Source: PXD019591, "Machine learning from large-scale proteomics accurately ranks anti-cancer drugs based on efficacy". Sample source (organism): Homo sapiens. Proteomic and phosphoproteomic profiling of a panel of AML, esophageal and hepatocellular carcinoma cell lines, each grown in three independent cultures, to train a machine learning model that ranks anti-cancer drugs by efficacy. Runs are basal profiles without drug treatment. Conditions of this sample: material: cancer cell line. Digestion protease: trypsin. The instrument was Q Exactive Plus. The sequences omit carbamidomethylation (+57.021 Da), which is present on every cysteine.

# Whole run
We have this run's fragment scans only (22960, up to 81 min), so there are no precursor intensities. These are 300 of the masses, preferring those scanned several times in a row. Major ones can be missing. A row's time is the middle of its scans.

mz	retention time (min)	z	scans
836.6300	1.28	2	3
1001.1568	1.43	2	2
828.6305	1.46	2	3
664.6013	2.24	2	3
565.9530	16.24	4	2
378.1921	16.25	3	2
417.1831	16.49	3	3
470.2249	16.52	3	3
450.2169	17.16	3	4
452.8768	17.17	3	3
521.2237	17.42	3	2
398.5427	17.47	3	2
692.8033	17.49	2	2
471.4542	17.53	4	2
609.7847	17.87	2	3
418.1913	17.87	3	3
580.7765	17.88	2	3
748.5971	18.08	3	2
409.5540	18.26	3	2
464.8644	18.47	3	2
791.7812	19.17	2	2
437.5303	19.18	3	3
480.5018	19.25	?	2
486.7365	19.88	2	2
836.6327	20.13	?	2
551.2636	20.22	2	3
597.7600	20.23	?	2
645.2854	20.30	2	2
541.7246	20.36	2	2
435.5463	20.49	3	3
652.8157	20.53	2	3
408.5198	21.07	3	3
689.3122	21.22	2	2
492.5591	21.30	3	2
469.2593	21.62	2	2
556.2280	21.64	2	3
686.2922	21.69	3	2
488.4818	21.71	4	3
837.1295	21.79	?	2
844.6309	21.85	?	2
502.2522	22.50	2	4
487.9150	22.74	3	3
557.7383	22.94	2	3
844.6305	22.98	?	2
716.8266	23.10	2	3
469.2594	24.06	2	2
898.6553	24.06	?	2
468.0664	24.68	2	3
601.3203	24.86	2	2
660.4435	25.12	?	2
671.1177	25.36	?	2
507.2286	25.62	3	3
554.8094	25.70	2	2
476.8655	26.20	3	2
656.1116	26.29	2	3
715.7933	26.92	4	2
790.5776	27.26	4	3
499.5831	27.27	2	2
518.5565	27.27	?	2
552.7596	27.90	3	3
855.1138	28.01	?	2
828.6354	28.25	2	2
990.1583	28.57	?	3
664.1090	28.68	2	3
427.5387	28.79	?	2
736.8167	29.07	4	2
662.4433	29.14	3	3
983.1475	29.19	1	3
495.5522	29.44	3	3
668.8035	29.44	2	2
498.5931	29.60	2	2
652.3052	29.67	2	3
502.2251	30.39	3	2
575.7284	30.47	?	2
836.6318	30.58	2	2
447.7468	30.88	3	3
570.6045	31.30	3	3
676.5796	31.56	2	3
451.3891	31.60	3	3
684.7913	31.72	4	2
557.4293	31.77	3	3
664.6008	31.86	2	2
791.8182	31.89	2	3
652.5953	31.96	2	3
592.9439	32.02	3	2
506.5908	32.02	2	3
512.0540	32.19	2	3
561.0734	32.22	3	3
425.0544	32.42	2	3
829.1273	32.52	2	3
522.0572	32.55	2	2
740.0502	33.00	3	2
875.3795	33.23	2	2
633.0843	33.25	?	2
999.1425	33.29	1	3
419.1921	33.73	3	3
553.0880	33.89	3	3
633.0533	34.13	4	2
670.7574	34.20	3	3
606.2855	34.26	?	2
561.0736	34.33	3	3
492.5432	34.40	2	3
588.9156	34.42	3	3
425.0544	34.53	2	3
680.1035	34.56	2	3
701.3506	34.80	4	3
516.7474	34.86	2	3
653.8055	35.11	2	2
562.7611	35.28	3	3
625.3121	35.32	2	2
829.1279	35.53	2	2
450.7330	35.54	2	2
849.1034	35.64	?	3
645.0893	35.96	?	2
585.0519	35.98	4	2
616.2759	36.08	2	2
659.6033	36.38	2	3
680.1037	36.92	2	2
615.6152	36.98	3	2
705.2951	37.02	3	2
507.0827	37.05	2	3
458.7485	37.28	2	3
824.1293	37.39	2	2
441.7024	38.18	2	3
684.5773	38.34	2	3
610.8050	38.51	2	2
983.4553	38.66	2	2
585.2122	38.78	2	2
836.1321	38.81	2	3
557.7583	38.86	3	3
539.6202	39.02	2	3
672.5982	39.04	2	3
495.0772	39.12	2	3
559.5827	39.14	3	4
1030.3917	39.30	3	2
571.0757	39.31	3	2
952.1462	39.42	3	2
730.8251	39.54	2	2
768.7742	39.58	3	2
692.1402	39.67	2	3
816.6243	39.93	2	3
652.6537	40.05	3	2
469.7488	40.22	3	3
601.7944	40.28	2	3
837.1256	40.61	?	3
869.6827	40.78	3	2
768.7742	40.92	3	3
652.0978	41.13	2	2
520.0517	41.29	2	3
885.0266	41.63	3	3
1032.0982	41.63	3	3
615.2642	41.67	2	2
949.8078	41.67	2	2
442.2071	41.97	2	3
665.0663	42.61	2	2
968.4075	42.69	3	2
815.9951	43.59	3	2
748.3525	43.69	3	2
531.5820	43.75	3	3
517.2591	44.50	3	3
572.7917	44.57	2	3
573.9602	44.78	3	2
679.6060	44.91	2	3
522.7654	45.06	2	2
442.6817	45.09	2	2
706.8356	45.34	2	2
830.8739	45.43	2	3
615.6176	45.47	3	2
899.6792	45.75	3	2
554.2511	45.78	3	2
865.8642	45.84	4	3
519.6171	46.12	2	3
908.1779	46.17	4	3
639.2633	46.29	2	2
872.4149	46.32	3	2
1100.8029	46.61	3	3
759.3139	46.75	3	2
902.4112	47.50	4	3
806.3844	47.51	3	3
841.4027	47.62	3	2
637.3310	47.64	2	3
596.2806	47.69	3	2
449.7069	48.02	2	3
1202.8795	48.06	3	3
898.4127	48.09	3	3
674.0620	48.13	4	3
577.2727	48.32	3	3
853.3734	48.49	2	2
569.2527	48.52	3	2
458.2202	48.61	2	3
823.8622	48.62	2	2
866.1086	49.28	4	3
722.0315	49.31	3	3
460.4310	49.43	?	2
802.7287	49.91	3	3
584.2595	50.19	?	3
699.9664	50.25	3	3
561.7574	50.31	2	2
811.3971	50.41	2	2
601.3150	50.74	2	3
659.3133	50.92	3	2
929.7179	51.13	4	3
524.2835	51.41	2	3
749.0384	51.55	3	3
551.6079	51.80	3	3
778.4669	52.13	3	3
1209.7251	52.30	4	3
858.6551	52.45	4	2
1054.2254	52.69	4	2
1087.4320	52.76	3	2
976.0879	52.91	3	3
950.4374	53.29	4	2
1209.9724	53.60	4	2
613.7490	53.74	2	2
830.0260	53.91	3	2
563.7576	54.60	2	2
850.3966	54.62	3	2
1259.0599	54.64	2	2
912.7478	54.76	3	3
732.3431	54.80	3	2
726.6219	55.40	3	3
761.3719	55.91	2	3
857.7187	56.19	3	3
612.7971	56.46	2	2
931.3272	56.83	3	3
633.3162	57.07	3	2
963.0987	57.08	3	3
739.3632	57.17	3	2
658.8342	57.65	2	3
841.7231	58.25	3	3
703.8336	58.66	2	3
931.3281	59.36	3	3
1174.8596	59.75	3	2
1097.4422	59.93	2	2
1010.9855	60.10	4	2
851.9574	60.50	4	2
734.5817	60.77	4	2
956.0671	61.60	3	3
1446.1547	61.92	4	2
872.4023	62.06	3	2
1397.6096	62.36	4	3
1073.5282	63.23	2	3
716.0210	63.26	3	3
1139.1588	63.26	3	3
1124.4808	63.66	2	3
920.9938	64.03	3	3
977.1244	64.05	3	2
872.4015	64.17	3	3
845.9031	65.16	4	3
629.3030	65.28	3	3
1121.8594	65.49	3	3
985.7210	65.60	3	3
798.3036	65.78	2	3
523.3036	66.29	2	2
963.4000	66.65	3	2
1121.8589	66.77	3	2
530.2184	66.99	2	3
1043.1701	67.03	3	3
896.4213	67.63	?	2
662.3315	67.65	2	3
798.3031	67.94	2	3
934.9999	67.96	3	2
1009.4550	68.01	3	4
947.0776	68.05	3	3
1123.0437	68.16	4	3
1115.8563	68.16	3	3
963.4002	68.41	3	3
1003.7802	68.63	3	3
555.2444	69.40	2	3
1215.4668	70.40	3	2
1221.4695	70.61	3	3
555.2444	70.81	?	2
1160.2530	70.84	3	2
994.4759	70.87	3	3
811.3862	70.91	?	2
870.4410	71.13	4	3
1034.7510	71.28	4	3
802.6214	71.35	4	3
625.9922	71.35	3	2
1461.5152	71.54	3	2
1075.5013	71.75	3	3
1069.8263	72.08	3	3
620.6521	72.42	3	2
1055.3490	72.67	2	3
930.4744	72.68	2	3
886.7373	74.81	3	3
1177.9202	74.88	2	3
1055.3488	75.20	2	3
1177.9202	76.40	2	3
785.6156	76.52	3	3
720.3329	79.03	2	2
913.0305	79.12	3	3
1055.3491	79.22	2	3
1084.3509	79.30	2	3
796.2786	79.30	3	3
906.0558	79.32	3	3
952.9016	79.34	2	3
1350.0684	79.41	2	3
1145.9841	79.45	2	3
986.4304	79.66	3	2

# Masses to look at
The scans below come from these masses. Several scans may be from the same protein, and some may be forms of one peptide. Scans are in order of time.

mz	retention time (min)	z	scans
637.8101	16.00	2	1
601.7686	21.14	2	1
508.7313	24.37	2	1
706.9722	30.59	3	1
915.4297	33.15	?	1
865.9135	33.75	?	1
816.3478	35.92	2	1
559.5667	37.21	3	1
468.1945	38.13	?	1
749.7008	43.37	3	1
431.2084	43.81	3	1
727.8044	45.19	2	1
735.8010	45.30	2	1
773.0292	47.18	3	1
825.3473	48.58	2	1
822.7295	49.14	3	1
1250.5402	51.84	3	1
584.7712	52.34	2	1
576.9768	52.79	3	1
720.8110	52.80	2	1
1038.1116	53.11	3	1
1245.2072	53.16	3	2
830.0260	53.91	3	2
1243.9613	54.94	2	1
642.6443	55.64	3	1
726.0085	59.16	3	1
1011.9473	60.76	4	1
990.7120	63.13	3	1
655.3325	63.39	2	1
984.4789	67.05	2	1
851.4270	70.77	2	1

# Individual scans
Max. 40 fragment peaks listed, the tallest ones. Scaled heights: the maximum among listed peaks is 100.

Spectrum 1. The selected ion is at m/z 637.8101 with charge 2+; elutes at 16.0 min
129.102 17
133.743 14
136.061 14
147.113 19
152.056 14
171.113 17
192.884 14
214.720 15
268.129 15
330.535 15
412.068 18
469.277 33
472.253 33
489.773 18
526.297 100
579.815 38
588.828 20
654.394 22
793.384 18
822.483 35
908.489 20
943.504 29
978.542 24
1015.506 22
Proposed peptide: PTSS[Phospho]PAKGPPQK 0.80 or PTS[Phospho]SPAKGPPQK 0.15
Localization is not certain.
Source protein: Treacle protein (TCOF1, Q13428)
Assignments under the best match:
- 526.297: y5+
- 822.483: y8+
- 469.277: y4+
- 978.542: y10-H3PO4+
- 654.394: y6+
- 588.828: p-H3PO4++
- 147.113: y1+
- 489.773: y10-H3PO4++
- 129.102: y1-H2O+
- 171.113: a2+
- 268.129: b3-H2O+

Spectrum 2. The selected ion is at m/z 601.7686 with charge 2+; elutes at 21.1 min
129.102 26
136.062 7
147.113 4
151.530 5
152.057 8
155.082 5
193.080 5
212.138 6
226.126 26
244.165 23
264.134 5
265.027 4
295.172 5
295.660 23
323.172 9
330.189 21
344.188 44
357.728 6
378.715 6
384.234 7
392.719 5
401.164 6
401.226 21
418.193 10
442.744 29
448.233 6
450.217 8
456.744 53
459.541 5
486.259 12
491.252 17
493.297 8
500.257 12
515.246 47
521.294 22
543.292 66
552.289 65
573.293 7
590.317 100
Proposed peptide: RLNHS[Phospho]PPQSS 0.99
Source protein: RNA-binding protein 26 (RBM26, Q5T8P6)
Assignments:
- 590.317: b5-H3PO4+
- 456.744: b8-H3PO4++
- 515.246: y5+
- 344.188: b6-H3PO4++
- 295.660: b5-H3PO4++
- 521.294: b4+
- 500.257: b9-H3PO4++
- 418.193: y4+
- 323.172: int(PPQ)
- 493.297: a4+
- 384.234: b3+
- 401.164: y4-NH3+
- 193.080: y2+

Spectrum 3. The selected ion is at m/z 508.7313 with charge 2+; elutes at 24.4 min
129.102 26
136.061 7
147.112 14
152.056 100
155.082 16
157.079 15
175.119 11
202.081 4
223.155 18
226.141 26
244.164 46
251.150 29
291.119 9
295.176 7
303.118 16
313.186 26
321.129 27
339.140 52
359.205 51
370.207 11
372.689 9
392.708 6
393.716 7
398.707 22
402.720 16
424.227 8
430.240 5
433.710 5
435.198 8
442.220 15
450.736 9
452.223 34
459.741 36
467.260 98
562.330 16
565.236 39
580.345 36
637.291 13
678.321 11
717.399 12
Proposed peptide: NSHLPGS[Phospho]PK 0.99
Source protein: PH and SEC7 domain-containing protein 4 (PSD4, Q8NDX1)
Assignments:
- 467.260: y5-H3PO4+
- 339.140: b3+
- 359.205: y7-H3PO4++
- 244.164: y2+
- 565.236: y5+
- 459.741: p-H3PO4++
- 580.345: y6-H3PO4+
- 452.223: b4+
- 251.150: int(HL)
- 321.129: b3-H2O+
- 313.186: y3-H3PO4+
- 129.102: y1-H2O+
- 223.155: int(HL-CO)
- 155.082: int(PG)
- 402.720: y8-H3PO4++
- 147.112: y1+
- 717.399: y7-H3PO4+
- 678.321: y6+
- 370.207: y4-H3PO4+
- 424.227: a4+
- 435.198: b4-NH3+
- 202.081: b2+

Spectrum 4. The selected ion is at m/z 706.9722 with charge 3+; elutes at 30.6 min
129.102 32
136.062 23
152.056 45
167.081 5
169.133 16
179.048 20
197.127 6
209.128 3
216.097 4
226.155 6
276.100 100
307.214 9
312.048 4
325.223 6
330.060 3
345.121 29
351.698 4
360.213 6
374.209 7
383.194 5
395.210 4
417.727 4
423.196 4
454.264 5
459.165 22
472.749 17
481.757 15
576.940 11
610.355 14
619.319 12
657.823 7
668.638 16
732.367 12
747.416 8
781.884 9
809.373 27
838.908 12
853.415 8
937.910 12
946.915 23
Proposed peptide: KPVGEVHSQFSTGHANS[Phospho]PC 0.99
Source protein: Proliferation marker protein Ki-67 (MKI67, P46013)
Assignments:
- 276.100: y2+
- 345.121: y3-H3PO4+
- 946.915: y18-H3PO4++
- 459.165: y4-H3PO4+
- 179.048: y1+
- 472.749: b9-H2O++
- 169.133: int(PV-CO)
- 481.757: b9++
- 610.355: b6+
- 619.319: int(PVGEVH)
- 838.908: b16++
- 307.214: b3-H2O+
- 781.884: b15++
- 747.416: b7+
- 374.209: b7++
- 226.155: b2+
- 197.127: int(PV)
- 325.223: b3+
- 383.194: int(PVGE)
- 417.727: b8++
- 216.097: int(SQ)
- 423.196: int(GEVH)
- 209.128: b2-NH3+

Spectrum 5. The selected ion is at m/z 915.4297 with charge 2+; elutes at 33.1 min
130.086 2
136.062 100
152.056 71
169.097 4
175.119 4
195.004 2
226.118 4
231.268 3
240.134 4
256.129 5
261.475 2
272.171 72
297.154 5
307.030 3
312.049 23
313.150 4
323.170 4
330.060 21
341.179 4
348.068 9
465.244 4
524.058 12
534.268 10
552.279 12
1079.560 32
Proposed peptide: SPAGPAATPAQAQAAST[Phospho]PR 0.80 or SPAGPAATPAQAQAAS[Phospho]TPR 0.10
Localization is not certain.
Source protein: Treacle protein (TCOF1, Q13428)
Assignments under the best match:
- 272.171: y2+
- 1079.560: y11-H3PO4+
- 552.279: b7+
- 534.268: b7-H2O+
- 297.154: int(PAQ)
- 256.129: b3+
- 465.244: int(PAGPAA)
- 341.179: int(PAAT)
- 240.134: int(PAA)
- 323.170: int(PAGP)
- 175.119: y1+
- 313.150: b4+
- 226.118: int(PAG)

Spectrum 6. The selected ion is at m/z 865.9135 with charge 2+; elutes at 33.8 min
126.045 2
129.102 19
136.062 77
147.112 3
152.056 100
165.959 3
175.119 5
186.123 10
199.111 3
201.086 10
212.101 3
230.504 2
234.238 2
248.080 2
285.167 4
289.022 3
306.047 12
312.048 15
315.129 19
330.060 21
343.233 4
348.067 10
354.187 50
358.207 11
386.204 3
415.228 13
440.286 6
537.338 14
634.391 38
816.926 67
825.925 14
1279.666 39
Proposed peptide: RQS[Phospho]PPASGEVNLGPNK 0.90
Source protein: RILP-like protein 2 (RILPL2, Q969X0)
Assignments:
- 816.926: p-H3PO4++
- 354.187: b3-H3PO4+
- 1279.666: y13+
- 129.102: y1-H2O+
- 415.228: y4+
- 358.207: y3+
- 285.167: b2+
- 147.112: y1+

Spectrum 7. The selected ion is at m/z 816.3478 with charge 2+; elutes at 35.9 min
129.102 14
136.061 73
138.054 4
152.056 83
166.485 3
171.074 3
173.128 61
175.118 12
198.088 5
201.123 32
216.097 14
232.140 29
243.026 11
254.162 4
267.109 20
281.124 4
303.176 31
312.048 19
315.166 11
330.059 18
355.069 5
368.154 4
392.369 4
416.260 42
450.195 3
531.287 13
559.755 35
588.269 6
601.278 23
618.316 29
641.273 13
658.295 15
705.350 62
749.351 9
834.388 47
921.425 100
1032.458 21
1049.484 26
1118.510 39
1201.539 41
Proposed peptide: SLNTS[Phospho]QSESSDLAGR 0.98
Source protein: Bridge-like lipid transfer protein family member 3B (BLTP3B, A0JNW5)
Assignments:
- 921.425: y9+
- 705.350: y7+
- 173.128: a2+
- 834.388: y8+
- 416.260: y4+
- 1118.510: y11-H3PO4+
- 559.755: y11-H3PO4++
- 201.123: b2+
- 303.176: y3+
- 232.140: y2+
- 618.316: y6+
- 1049.484: y10+
- 1032.458: y10-NH3+
- 216.097: int(NT)
- 531.287: y5+
- 175.118: y1+
- 315.166: b3+
- 198.088: int(NT-H2O)

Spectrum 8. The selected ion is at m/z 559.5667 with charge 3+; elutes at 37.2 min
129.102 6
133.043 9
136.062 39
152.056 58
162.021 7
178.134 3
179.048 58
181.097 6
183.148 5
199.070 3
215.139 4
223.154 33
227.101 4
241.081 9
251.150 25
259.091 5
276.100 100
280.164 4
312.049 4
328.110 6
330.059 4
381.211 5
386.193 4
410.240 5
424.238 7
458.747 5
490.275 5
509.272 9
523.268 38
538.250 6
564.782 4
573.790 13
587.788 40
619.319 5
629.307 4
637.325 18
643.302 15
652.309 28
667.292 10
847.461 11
Proposed peptide: HIKEEPLS[Phospho]EEEPC 0.99
Source protein: Nucleolar protein 58 (NOP58, Q9Y2X3)
Assignments:
- 276.100: y2+
- 179.048: y1+
- 587.788: b10-H3PO4++
- 523.268: b9-H3PO4++
- 223.154: a2+
- 652.309: b11-H3PO4++
- 251.150: b2+
- 637.325: b5+
- 847.461: b7+
- 133.043: imm. C(cam)
- 241.081: int(EE-H2O)
- 424.238: b7++
- 458.747: b8-H3PO4++
- 259.091: int(EE)
- 490.275: b4-H2O+
- 619.319: b5-H2O+
- 227.101: int(EP)

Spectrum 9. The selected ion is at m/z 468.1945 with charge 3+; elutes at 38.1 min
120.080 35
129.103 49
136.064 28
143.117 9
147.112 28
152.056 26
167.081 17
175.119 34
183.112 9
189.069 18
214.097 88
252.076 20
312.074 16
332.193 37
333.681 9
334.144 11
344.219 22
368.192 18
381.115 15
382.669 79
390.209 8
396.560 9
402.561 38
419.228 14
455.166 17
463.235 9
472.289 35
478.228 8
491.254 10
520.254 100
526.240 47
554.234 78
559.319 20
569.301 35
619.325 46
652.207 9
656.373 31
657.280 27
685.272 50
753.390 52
Proposed peptide: MT[Phospho]GHT[Phospho]RSSLPR 0.80 or MT[Phospho]GHTRS[Phospho]SLPR 0.05 or other 0.15
Localization is not certain.
Source protein: Isoform 4 of GPN-loop GTPase 1 (GPN1, Q9HCN4-4)
Assignments under the best match:
- 472.289: y4+
- 175.119: y1+
- 559.319: y5+

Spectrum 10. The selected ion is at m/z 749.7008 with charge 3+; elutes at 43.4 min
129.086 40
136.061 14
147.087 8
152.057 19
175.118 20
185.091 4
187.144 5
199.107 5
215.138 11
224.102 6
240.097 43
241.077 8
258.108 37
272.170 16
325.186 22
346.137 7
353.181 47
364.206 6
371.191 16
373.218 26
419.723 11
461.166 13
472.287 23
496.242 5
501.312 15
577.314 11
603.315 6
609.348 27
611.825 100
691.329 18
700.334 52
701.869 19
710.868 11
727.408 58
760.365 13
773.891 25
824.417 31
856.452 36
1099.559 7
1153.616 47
Proposed peptide: EQLLTGSPTS[Phospho]PTVEPEKPTR 0.90
Source protein: (E3-independent) E2 ubiquitin-conjugating enzyme (UBE2O, Q9C0C9)
Assignments:
- 611.825: y11-H3PO4++
- 727.408: y6+
- 353.181: b3-H2O+
- 1153.616: y10+
- 240.097: b2-H2O+
- 258.108: b2+
- 856.452: y7+
- 373.218: y3+
- 175.118: y1+
- 371.191: b3+
- 501.312: y4+
- 215.138: int(LT)
- 710.868: y13-H3PO4++
- 577.314: y10++
- 419.723: y7-H2O++
- 364.206: y6++
- 199.107: int(PT)
- 187.144: int(LT-CO)
- 185.091: int(SP)

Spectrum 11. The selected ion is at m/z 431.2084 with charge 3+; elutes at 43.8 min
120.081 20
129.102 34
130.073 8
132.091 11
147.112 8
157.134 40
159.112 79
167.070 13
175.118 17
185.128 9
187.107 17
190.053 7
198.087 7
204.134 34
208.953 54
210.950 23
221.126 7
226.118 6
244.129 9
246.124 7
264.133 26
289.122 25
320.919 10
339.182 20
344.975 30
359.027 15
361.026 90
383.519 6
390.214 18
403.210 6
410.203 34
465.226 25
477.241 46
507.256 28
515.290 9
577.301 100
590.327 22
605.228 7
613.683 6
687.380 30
Proposed peptide: DKS[Phospho]PPPLSWGK 0.99
Source protein: Protein TASOR (TASOR, Q9UK61)
Assignments:
- 477.241: y4+
- 204.134: y2+
- 129.102: y1-H2O+
- 410.203: b4-H3PO4+
- 687.380: y6+
- 507.256: b5-H3PO4+
- 590.327: y5+
- 390.214: y3+
- 187.107: y2-NH3+
- 244.129: b2+
- 147.112: y1+
- 605.228: b5+
- 226.118: b2-H2O+

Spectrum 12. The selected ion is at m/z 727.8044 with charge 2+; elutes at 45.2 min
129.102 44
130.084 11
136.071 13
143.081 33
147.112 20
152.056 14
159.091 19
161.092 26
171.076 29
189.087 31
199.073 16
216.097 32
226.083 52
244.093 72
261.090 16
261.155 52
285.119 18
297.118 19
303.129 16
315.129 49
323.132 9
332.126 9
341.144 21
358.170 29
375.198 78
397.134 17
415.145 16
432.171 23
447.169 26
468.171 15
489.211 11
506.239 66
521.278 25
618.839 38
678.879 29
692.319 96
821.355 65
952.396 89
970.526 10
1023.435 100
Proposed peptide: STNEAMEWMNNK 0.99
Source protein: Heat shock 70 kDa protein 4 (HSPA4, P34932)
Assignments:
- 1023.435: y8+
- 692.319: y5+
- 952.396: y7+
- 375.198: y3+
- 244.093: int(NE)
- 506.239: y4+
- 821.355: y6+
- 226.083: int(NE-H2O)
- 261.155: y2+
- 315.129: int(NEA)
- 129.102: y1-H2O+
- 216.097: int(TN)
- 189.087: b2+
- 171.076: b2-H2O+
- 358.170: y3-NH3+
- 447.169: int(MEW)
- 161.092: a2+
- 432.171: b4+
- 147.112: y1+
- 159.091: imm. W
- 297.118: int(NEA-H2O)
- 285.119: b3-H2O+
- 303.129: b3+
- 261.090: int(ME)
- 415.145: b4-NH3+
- 489.211: y4-NH3+
- 130.084: y1-NH3+
- 332.126: int(EAM)

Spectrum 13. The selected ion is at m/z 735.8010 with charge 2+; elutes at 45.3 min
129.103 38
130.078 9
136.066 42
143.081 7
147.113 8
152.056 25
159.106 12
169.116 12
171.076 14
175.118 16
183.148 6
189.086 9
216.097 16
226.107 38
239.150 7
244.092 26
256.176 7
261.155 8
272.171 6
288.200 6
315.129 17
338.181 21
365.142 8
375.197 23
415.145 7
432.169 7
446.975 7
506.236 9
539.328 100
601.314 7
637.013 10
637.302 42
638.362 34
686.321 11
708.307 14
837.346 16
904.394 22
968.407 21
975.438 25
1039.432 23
Against scan 12, this peptide measures about 15.99 Da heavier. Recurring here: scan 12's b2+, b4+, y1+, y2+ and y3+. Moved by the same mass: that scan's y5+ to 708.307, y6+ to 837.346, y7+ to 968.407, y8+ to 1039.432.
Proposed peptide: STNEAMEWM[Oxidation]NNK 0.80 or STNEAMEW[Oxidation]MNNK 0.15
Localization is not certain.
Source protein: Heat shock 70 kDa protein 4 (HSPA4, P34932)
Assignments under the best match:
- 129.103: y1-H2O+
- 975.438: y8-CH4SO+
- 375.197: y3+
- 1039.432: y8+
- 904.394: y7-CH4SO+
- 968.407: y7+
- 315.129: int(NEA)
- 837.346: y6+
- 708.307: y5+
- 171.076: b2-H2O+
- 189.086: b2+
- 261.155: y2+
- 147.113: y1+
- 432.169: b4+
- 415.145: b4-NH3+

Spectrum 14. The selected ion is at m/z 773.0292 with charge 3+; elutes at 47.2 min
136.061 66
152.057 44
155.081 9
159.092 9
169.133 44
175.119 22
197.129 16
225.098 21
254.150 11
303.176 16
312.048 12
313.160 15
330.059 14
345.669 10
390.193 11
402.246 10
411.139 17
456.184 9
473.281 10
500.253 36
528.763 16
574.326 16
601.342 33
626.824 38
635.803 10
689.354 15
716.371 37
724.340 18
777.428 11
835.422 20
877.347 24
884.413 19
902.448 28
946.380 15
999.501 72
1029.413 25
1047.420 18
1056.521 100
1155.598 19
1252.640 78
Proposed peptide: SRS[Phospho]PPGSGASTPVGPWDQAVQR 0.90 or S[Phospho]RSPPGSGASTPVGPWDQAVQR 0.05
Localization is not certain.
Source protein: Protein phosphatase Slingshot homolog 3 (SSH3, Q8TE77)
Assignments under the best match:
- 1056.521: y9+
- 1252.640: y11+
- 999.501: y8+
- 169.133: int(PV-CO)
- 626.824: y11++
- 716.371: y6+
- 500.253: y8++
- 601.342: y5+
- 902.448: y7+
- 877.347: b9+
- 175.119: y1+
- 1155.598: y10+
- 1047.420: b11-H2O+
- 411.139: b3+
- 528.763: y9++
- 197.129: int(PV)
- 303.176: y2+
- 313.160: b3-H3PO4+
- 946.380: b10-H2O+
- 254.150: int(PVG)
- 390.193: b9-H3PO4++
- 473.281: y4+
- 402.246: y3+
- 456.184: int(GPWD)
- 155.081: int(PG)
- 159.092: imm. W

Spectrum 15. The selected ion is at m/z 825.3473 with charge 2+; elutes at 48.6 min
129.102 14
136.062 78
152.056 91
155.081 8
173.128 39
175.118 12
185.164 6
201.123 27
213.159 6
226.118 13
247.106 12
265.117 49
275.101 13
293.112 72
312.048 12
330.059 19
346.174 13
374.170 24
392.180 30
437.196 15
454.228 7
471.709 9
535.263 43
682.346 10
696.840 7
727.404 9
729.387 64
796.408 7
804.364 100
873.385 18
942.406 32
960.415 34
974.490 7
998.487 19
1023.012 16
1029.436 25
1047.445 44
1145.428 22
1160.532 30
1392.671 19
Proposed peptide: EYVLSSS[Phospho]PGDSCLR 0.95
Source protein: Pumilio homolog 1 (PUM1, Q14671)
Assignments:
- 804.364: y7+
- 293.112: b2+
- 265.117: a2+
- 1047.445: y10-H3PO4+
- 535.263: y4+
- 173.128: int(LS-CO)
- 960.415: y9-H3PO4+
- 1160.532: y11-H3PO4+
- 392.180: b3+
- 201.123: int(LS)
- 374.170: b3-H2O+
- 1145.428: y10+
- 873.385: y8-H3PO4+
- 437.196: y8-H3PO4++
- 275.101: b2-H2O+
- 175.118: y1+
- 155.081: int(PG)
- 185.164: int(VL-CO)
- 213.159: int(VL)

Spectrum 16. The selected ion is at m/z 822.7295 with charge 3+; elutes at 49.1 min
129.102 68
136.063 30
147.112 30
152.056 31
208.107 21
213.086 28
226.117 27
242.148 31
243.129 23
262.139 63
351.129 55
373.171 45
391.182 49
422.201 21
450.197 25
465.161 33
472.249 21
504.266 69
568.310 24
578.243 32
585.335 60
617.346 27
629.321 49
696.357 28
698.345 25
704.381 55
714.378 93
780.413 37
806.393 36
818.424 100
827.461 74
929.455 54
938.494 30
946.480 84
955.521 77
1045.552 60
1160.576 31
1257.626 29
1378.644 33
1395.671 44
Proposed peptide: KNTQIELQSS[Phospho]PDVQNSLLEDK 0.75 or KNTQIELQS[Phospho]SPDVQNSLLEDK 0.20
Localization is not certain.
Source protein: Protein TASOR (TASOR, Q9UK61)
Assignments under the best match:
- 818.424: y7+
- 714.378: b6+
- 946.480: y8+
- 955.521: b8+
- 827.461: b7+
- 504.266: y4+
- 129.102: y1-H2O+
- 262.139: y2+
- 585.335: b5+
- 1045.552: y9+
- 704.381: y6+
- 929.455: y8-NH3+
- 391.182: y3+
- 629.321: y11++
- 373.171: y3-H2O+
- 242.148: int(QI)
- 1160.576: y10+
- 938.494: b8-NH3+
- 147.112: y1+
- 1257.626: y11+
- 213.086: int(PD)
- 226.117: b2-NH3+
- 617.346: y5+
- 568.310: b5-NH3+
- 472.249: b4+

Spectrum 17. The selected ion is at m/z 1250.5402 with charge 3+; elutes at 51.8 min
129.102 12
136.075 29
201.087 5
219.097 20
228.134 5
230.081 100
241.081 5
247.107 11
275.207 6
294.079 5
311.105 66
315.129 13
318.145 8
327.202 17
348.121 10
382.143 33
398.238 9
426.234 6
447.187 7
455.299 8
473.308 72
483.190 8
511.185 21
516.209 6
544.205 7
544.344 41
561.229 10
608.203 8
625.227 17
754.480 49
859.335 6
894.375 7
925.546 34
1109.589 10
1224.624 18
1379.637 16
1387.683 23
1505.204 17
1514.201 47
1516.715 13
Proposed peptide: YM[Oxidation]AENPTAGVVQEEEEDNLEYDS[Phospho]DGNPIAPTKK 0.90
Source protein: ATP-dependent RNA helicase DDX42 (DDX42, Q86XP3)
Assignments:
- 473.308: y4+
- 311.105: b2+
- 754.480: y7+
- 1514.201: y28-H3PO4++
- 544.344: y5+
- 925.546: y9+
- 382.143: b3+
- 136.075: imm. Y
- 1387.683: y13-H3PO4+
- 511.185: b4+
- 1224.624: y12-H3PO4+
- 327.202: int(VVQ)
- 625.227: b5+
- 1379.637: y25-H3PO4++
- 315.129: int(AEN)
- 1516.715: y14-H3PO4+
- 129.102: y1-H2O+
- 247.107: b2-CH4SO+
- 1109.589: y11-H3PO4+
- 348.121: int(M[Oxidation]AE)
- 561.229: b5-CH4SO+
- 398.238: int(APTK)
- 318.145: b3-CH4SO+
- 455.299: y4-H2O+
- 608.203: b5-NH3+
- 483.190: a4+
- 447.187: b4-CH4SO+
- 275.207: y2+
- 426.234: int(PTAGV)
- 228.134: int(VQ)
- 201.087: int(AE)

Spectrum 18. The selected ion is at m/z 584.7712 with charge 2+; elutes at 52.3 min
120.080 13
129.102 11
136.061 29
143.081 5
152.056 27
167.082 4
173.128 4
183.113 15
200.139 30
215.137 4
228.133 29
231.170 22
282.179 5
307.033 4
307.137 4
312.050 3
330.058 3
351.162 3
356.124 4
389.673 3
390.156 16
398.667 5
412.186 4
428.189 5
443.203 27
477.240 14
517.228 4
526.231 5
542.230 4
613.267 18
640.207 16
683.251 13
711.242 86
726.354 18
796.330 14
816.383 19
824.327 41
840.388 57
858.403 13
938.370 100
Proposed peptide: SRS[Phospho]DNALNLV 0.65 or S[Phospho]RSDNALNLV 0.30
Localization is not certain.
Source protein: Prickle-like protein 1 (PRICKLE1, Q96MT3)
Assignments under the best match:
- 938.370: b8+
- 711.242: b6+
- 840.388: b8-H3PO4+
- 824.327: b7+
- 200.139: int(LN-CO)
- 228.133: int(LN)
- 231.170: y2+
- 613.267: b6-H3PO4+
- 726.354: b7-H3PO4+
- 640.207: b5+
- 477.240: b9-H3PO4++
- 796.330: a7+
- 683.251: a6+
- 526.231: b9++
- 428.189: b4-H3PO4+
- 542.230: b5-H3PO4+
- 307.137: b6-H3PO4++
- 517.228: b9-H2O++
- 356.124: b6++

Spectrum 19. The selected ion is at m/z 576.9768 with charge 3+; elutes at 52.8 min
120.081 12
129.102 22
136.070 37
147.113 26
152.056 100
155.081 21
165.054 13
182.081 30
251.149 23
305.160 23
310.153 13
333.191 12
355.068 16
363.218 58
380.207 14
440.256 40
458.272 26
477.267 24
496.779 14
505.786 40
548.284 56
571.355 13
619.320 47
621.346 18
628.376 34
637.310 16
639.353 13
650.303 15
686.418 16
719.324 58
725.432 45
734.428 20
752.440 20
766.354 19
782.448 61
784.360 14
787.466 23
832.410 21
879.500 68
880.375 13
Proposed peptide: RLS[Phospho]NVSLPGPGLSVPR 0.99
Source protein: Serine/threonine-protein kinase D3 (PRKD3, O94806)
Assignments:
- 879.500: y9+
- 782.448: y8+
- 363.218: y7++
- 719.324: b6-H2O+
- 725.432: y7+
- 440.256: y9++
- 628.376: y6+
- 458.272: y4+
- 155.081: int(PG)
- 832.410: b7-H2O+
- 752.440: b7-H3PO4+
- 650.303: b5+
- 639.353: b6-H3PO4+
- 571.355: y5+

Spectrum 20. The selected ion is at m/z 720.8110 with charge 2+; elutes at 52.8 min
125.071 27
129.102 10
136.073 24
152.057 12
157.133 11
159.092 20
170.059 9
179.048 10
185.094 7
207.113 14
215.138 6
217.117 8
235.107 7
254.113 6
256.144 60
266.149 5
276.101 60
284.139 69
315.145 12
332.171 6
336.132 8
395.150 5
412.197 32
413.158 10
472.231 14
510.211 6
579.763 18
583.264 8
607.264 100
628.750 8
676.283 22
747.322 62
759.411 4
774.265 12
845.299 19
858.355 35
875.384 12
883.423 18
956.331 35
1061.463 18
Proposed peptide: LAPWQAS[Phospho]PPHPC 0.99
Source protein: Structure-specific endonuclease subunit SLX4 (SLX4, Q8IY92)
Assignments:
- 607.264: y5+
- 284.139: int(PW)
- 747.322: y7-H3PO4+
- 256.144: int(PW-CO)
- 276.101: y2+
- 956.331: y8-NH3+
- 412.197: int(PWQ)
- 676.283: y6-H3PO4+
- 159.092: imm. W
- 845.299: y7+
- 579.763: y10-H3PO4++
- 1061.463: y9-H3PO4+
- 875.384: y8-H3PO4+
- 774.265: y6+
- 315.145: int(WQ)
- 157.133: a2+
- 413.158: y3+
- 179.048: y1+
- 583.264: b10++
- 628.750: y10++
- 332.171: int(PPH)
- 510.211: y4+
- 395.150: y3-H2O+

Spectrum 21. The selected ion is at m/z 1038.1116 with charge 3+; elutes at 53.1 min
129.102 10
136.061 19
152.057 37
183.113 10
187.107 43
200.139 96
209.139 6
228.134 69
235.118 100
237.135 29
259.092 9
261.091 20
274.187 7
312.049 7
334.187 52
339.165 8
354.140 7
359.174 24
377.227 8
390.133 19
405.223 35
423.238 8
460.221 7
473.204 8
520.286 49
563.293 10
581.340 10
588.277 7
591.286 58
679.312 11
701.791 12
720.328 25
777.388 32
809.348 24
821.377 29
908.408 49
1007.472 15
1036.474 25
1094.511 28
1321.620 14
Proposed peptide: NIMTQQKDS[Phospho]FEMEEVQSTEGEAPHVPA 0.85 or other 0.15
Source protein: Protein ITPRID2 (ITPRID2, P28290)
Assignments:
- 200.139: a2+
- 228.134: b2+
- 334.187: int(PHV)
- 520.286: y5+
- 187.107: y2+
- 405.223: y4-H2O+
- 777.388: y8+
- 1094.511: y11+
- 359.174: b3+
- 390.133: int(EME)
- 1007.472: y10+
- 1321.620: y13+
- 701.791: b11++
- 423.238: y4+
- 460.221: b4+
- 588.277: b5+

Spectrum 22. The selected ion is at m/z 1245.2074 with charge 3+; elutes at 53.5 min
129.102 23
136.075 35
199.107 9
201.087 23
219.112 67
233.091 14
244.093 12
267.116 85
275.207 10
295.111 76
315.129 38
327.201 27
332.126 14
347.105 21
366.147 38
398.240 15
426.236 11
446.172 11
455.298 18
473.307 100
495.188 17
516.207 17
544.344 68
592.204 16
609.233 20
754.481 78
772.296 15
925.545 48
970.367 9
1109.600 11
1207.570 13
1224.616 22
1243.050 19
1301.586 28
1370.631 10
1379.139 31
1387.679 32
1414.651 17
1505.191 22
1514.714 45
Against scan 17, this peptide measures about 16.00 Da lighter. The peaks in common include scan 17's y2+, y4+, y5+, y7+ and y9+. Shifted by that mass: scan 17's b2+ to 295.111, b3+ to 366.147, b4+ to 495.188, b5+ to 609.233.
Proposed peptide: YMAENPTAGVVQEEEEDNLEYDS[Phospho]DGNPIAPTKK 0.90
Source protein: ATP-dependent RNA helicase DDX42 (DDX42, Q86XP3)
Assignments:
- 473.307: y4+
- 267.116: a2+
- 754.481: y7+
- 295.111: b2+
- 544.344: y5+
- 925.545: y9+
- 315.129: int(AEN)
- 366.147: b3+
- 136.075: imm. Y
- 1387.679: y13-H3PO4+
- 1301.586: y23-H3PO4++
- 327.201: int(VVQ)
- 129.102: y1-H2O+
- 201.087: int(AE)
- 1224.616: y12-H3PO4+
- 609.233: b5+
- 455.298: y4-H2O+
- 495.188: b4+
- 592.204: b5-NH3+
- 398.240: int(APTK)
- 332.126: int(MAE)
- 1207.570: y11+
- 244.093: int(EN)
- 1109.600: y11-H3PO4+
- 426.236: int(PTAGV)
- 446.172: int(MAEN)
- 275.207: y2+
- 199.107: int(PT)

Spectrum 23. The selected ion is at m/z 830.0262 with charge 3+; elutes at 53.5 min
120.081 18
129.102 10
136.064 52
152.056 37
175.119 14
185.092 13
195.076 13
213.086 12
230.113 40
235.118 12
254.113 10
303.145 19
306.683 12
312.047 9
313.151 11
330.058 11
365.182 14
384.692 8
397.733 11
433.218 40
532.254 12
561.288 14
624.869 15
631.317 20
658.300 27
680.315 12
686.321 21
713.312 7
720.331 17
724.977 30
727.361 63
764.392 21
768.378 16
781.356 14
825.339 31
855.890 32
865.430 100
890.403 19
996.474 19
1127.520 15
Proposed peptide: LSDPPTS[Phospho]PSSPSQMMPHVQTHF 0.85 or other 0.15
Source protein: Myotubularin (MTM1, Q13496)
Assignments:
- 865.430: y7+
- 433.218: y7++
- 855.890: y15++
- 724.977: y19+++
- 631.317: y5+
- 890.403: y16-H3PO4++
- 303.145: y2+
- 996.474: y8+
- 120.081: imm. F
- 720.331: y12++
- 768.378: y6+
- 1127.520: y9+
- 532.254: y4+
- 313.151: int(PSQ)
- 384.692: y6++

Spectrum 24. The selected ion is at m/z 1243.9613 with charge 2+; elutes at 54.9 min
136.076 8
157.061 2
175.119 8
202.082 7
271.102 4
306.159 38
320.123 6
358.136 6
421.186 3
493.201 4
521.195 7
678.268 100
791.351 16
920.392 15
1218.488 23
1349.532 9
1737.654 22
Proposed peptide: SNSSYLGSDEMGS[Phospho]GDELPCDMR 0.90
Source protein: Phosphatidylinositol 3,4,5-trisphosphate-dependent Rac exchanger 1 protein (PREX1, Q8TCU6)
Assignments:
- 678.268: y5+
- 306.159: y2+
- 1218.488: y11-H3PO4+
- 1737.654: y16-H3PO4+
- 791.351: y6+
- 920.392: y7+
- 1349.532: y12-H3PO4+
- 136.076: imm. Y
- 175.119: y1+
- 521.195: b5-H2O+
- 202.082: b2+
- 358.136: b4-H2O+
- 271.102: b3-H2O+
- 421.186: y3+

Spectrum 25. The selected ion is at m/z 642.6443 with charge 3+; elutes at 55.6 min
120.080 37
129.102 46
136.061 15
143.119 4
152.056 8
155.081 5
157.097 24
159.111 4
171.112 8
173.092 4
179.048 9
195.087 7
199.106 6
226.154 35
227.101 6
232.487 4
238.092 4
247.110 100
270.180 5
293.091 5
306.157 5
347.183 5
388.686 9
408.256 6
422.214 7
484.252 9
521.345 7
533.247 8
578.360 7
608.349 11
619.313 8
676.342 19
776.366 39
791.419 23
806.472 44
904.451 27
Proposed peptide: KPS[Phospho]LIGLDPEQGHLNPM 0.90
Source protein: Phosphatidylinositol 3,4,5-trisphosphate-dependent Rac exchanger 1 protein (PREX1, Q8TCU6)
Assignments:
- 247.110: y2+
- 806.472: b8-H3PO4+
- 226.154: b2+
- 904.451: b8+
- 791.419: b15-H3PO4++
- 676.342: b6+
- 171.112: int(IG)
- 619.313: b5+
- 521.345: b5-H3PO4+
- 578.360: b6-H3PO4+
- 195.087: int(GH)
- 422.214: int(GHLN)
- 227.101: int(PE)
- 408.256: b4-H3PO4+
- 199.106: int(PE-CO)
- 143.119: int(IG-CO)

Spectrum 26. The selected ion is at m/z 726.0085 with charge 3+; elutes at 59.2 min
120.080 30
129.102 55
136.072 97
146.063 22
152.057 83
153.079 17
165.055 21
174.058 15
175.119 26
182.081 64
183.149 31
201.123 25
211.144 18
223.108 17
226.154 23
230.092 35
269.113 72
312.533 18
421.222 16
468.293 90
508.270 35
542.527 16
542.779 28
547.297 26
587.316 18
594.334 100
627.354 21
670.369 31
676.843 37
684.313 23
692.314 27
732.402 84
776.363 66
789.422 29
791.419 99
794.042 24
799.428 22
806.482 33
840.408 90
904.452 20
Proposed peptide: KPS[Phospho]LIGLDPEQGHLNPMSY 0.90
Source protein: Phosphatidylinositol 3,4,5-trisphosphate-dependent Rac exchanger 1 protein (PREX1, Q8TCU6)
Assignments:
- 791.419: b15-H3PO4++
- 840.408: b15++
- 269.113: y2+
- 182.081: y1+
- 806.482: b8-H3PO4+
- 789.422: b7+
- 226.154: b2+
- 904.452: b8+

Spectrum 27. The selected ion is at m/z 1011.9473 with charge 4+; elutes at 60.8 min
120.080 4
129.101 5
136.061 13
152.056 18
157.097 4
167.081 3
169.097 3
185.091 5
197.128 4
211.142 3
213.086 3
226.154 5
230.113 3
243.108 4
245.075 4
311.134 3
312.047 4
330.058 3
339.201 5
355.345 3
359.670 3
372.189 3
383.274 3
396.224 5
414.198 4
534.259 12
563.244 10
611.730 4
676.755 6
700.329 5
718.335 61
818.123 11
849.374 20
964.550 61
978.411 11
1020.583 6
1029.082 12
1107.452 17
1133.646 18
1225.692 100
Proposed peptide: NQMGDSNISS[Phospho]PGLQPSTQLSNLGSTETLEEMPSGSQDK 0.25 or NQMGDSNIS[Phospho]SPGLQPSTQLSNLGSTETLEEMPSGSQDK 0.05 or NQMGDS[Phospho]NISSPGLQPSTQLSNLGSTETLEEMPSGSQDK 0.05 or other 0.65
Localization is not certain.
Source protein: mRNA-decapping enzyme 1A (DCP1A, Q9NPI6), if the peptide is right
Assignments under the best match:
- 718.335: y7+
- 849.374: y8+
- 1107.452: y10+
- 978.411: y9+
- 129.101: y1-H2O+
- 700.329: y7-H2O+
- 339.201: int(LQP)
- 396.224: int(PGLQ)
- 243.108: b2+
- 414.198: int(QPST)
- 372.189: y3-H2O+
- 230.113: y4-H2O++
- 359.670: y7++

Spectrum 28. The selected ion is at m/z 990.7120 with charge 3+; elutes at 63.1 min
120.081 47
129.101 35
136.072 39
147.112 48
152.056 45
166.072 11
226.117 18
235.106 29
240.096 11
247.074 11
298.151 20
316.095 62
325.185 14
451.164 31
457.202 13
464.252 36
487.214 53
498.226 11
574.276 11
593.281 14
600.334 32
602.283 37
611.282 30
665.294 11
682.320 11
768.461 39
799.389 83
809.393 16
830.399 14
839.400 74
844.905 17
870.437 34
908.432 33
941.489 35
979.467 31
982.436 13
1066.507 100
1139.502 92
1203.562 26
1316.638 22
Proposed peptide: MDS[Phospho]YTS[Phospho]YCNAVSDLHSASEIDMSVK 0.30 or MDS[Phospho]YTSY[Phospho]CNAVSDLHSASEIDMSVK 0.10 or MDS[Phospho]YT[Phospho]SYCNAVSDLHSASEIDMSVK 0.10 or MDSYTS[Phospho]Y[Phospho]CNAVSDLHSASEIDMSVK 0.05 or other 0.45
Localization is not certain.
Source protein: Sodium-dependent phosphate transporter 1 (SLC20A1, Q8WUM9), if the peptide is right
Assignments under the best match:
- 1066.507: y10+
- 316.095: b3-H3PO4+
- 147.112: y1+
- 602.283: y11++
- 464.252: y4+
- 129.101: y1-H2O+
- 908.432: y8+
- 979.467: y9+
- 1203.562: y11+
- 1316.638: y12+
- 844.905: y16++
- 809.393: y15++
- 593.281: y11-H2O++
- 247.074: b2+

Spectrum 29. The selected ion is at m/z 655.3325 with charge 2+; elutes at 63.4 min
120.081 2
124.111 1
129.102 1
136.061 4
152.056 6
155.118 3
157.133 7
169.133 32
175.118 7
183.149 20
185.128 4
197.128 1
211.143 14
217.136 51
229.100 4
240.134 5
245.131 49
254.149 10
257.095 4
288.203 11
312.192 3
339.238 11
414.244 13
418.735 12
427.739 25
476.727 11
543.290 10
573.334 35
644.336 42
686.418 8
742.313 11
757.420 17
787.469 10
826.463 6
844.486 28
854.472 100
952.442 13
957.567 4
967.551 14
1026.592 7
Proposed peptide: LMLPLTEGS[Phospho]LR 0.98
Source protein: Mitoguardin 2 (MIGA2, Q7L4E1)
Assignments:
- 854.472: y8-H3PO4+
- 217.136: a2+
- 245.131: b2+
- 644.336: y6-H3PO4+
- 427.739: y8-H3PO4++
- 183.149: int(LP-CO)
- 757.420: y7-H3PO4+
- 967.551: y9-H3PO4+
- 211.143: int(LP)
- 414.244: y4-H3PO4+
- 952.442: y8+
- 288.203: y2+
- 742.313: y6+
- 476.727: y8++
- 543.290: y5-H3PO4+
- 175.118: y1+
- 312.192: int(PLT)

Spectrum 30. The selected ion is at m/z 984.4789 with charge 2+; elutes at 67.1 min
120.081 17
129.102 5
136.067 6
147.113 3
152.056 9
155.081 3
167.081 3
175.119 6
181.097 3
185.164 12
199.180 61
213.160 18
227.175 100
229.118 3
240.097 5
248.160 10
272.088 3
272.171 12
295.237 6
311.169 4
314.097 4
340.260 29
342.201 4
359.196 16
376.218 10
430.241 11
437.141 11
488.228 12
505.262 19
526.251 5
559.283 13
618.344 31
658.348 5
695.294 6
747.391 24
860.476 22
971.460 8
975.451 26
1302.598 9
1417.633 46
Proposed peptide: ILLLDS[Phospho]DEELELEQTK 0.99
Source protein: Structure-specific endonuclease subunit SLX4 (SLX4, Q8IY92)
Assignments:
- 227.175: b2+
- 199.180: a2+
- 1417.633: y12-H3PO4+
- 618.344: y5+
- 340.260: b3+
- 747.391: y6+
- 860.476: y7+
- 505.262: y4+
- 359.196: y3-NH3+
- 488.228: y4-NH3+
- 376.218: y3+
- 248.160: y2+
- 1302.598: y11-H3PO4+
- 129.102: y1-H2O+
- 342.201: int(LLD)
- 229.118: int(LD)
- 147.113: y1+

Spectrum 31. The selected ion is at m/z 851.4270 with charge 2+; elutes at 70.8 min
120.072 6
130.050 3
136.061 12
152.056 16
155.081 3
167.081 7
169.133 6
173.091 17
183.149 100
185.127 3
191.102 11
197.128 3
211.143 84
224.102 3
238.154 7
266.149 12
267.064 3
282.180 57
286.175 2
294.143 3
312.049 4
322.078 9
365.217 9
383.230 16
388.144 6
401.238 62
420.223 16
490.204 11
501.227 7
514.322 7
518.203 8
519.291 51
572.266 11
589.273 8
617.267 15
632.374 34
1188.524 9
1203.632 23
Proposed peptide: GPS[Phospho]PVVLGSQDALPIAT 0.99
Source protein: F-BAR domain only protein 1 (FCHO1, O14526)
Assignments:
- 183.149: int(LP-CO)
- 211.143: int(LP)
- 401.238: y4+
- 282.180: int(ALP)
- 519.291: b6-H3PO4+
- 632.374: b7-H3PO4+
- 1203.632: b13-H3PO4+
- 173.091: y2-H2O+
- 383.230: y4-H2O+
- 420.223: b5-H3PO4+
- 617.267: b6+
- 191.102: y2+
- 490.204: a5+
- 1188.524: b12+
- 322.078: b3+
- 518.203: b5+
- 589.273: a6+
- 514.322: y5+
- 388.144: int(GSQD)
- 169.133: int(PV-CO)
- 197.128: int(PV)
- 185.127: int(AL)
- 224.102: b3-H3PO4+
- 155.081: b2+
- 286.175: y3-H2O+

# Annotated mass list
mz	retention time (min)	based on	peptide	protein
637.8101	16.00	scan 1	PTSS[Phospho]PAKGPPQK (site uncertain)	TCOF1
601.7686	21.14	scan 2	RLNHS[Phospho]PPQSS	RBM26
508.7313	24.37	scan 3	NSHLPGS[Phospho]PK	PSD4
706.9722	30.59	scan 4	KPVGEVHSQFSTGHANS[Phospho]PC	MKI67
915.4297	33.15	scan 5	SPAGPAATPAQAQAAST[Phospho]PR (site uncertain)	TCOF1
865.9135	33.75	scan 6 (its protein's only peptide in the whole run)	RQS[Phospho]PPASGEVNLGPNK	RILPL2 (rests on one peptide)
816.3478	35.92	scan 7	SLNTS[Phospho]QSESSDLAGR	BLTP3B
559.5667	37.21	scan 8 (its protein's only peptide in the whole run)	HIKEEPLS[Phospho]EEEPC	NOP58 (rests on one peptide)
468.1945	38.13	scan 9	MT[Phospho]GHT[Phospho]RSSLPR (site uncertain)	GPN1
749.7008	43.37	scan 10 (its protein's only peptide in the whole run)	EQLLTGSPTS[Phospho]PTVEPEKPTR	UBE2O (rests on one peptide)
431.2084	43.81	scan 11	DKS[Phospho]PPPLSWGK	TASOR
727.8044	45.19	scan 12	STNEAMEWMNNK	HSPA4
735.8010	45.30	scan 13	STNEAMEWM[Oxidation]NNK (site uncertain)	HSPA4
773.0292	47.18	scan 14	SRS[Phospho]PPGSGASTPVGPWDQAVQR (site uncertain)	SSH3
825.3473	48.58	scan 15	EYVLSSS[Phospho]PGDSCLR	PUM1
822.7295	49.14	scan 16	KNTQIELQSS[Phospho]PDVQNSLLEDK (site uncertain)	TASOR
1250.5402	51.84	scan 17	YM[Oxidation]AENPTAGVVQEEEEDNLEYDS[Phospho]DGNPIAPTKK	DDX42
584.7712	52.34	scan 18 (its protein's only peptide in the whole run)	SRS[Phospho]DNALNLV (site uncertain)	PRICKLE1 (rests on one peptide)
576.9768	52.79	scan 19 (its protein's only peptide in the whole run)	RLS[Phospho]NVSLPGPGLSVPR	PRKD3 (rests on one peptide)
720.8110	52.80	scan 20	LAPWQAS[Phospho]PPHPC	SLX4
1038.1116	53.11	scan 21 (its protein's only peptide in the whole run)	NIMTQQKDS[Phospho]FEMEEVQSTEGEAPHVPA	ITPRID2 (rests on one peptide)
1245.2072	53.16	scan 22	YMAENPTAGVVQEEEEDNLEYDS[Phospho]DGNPIAPTKK	DDX42
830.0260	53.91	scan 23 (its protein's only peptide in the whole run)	LSDPPTS[Phospho]PSSPSQMMPHVQTHF	MTM1 (rests on one peptide)
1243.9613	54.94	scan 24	SNSSYLGSDEMGS[Phospho]GDELPCDMR	PREX1
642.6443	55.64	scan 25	KPS[Phospho]LIGLDPEQGHLNPM	PREX1
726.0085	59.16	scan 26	KPS[Phospho]LIGLDPEQGHLNPMSY	PREX1
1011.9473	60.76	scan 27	NQMGDSNISS[Phospho]PGLQPSTQLSNLGSTETLEEMPSGSQDK (only a guess)	DCP1A, if the peptide is right
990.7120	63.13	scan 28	MDS[Phospho]YTS[Phospho]YCNAVSDLHSASEIDMSVK (only a guess)	SLC20A1, if the peptide is right
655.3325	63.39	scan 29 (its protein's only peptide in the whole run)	LMLPLTEGS[Phospho]LR	MIGA2 (rests on one peptide)
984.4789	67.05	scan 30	ILLLDS[Phospho]DEELELEQTK	SLX4
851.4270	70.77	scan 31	GPS[Phospho]PVVLGSQDALPIAT	FCHO1

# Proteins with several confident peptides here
- Scans 1 and 5: 2 peptides of Treacle protein (TCOF1, Q13428). These scans cover residues 580-591 and 967-985 of its 1488 residues.
- Scans 11 and 16: 2 peptides of Protein TASOR (TASOR, Q9UK61). These scans cover residues 1543-1563 and 1649-1659 of its 1670 residues.
- Scans 20 and 30: 2 peptides of Structure-specific endonuclease subunit SLX4 (SLX4, Q8IY92). These scans cover residues 1022-1033 and 1152-1167 of its 1834 residues.
- Scans 24, 25 and 26: 3 peptides of Phosphatidylinositol 3,4,5-trisphosphate-dependent Rac exchanger 1 protein (PREX1, Q8TCU6). These scans cover residues 999-1017 and 1188-1209 of its 1659 residues.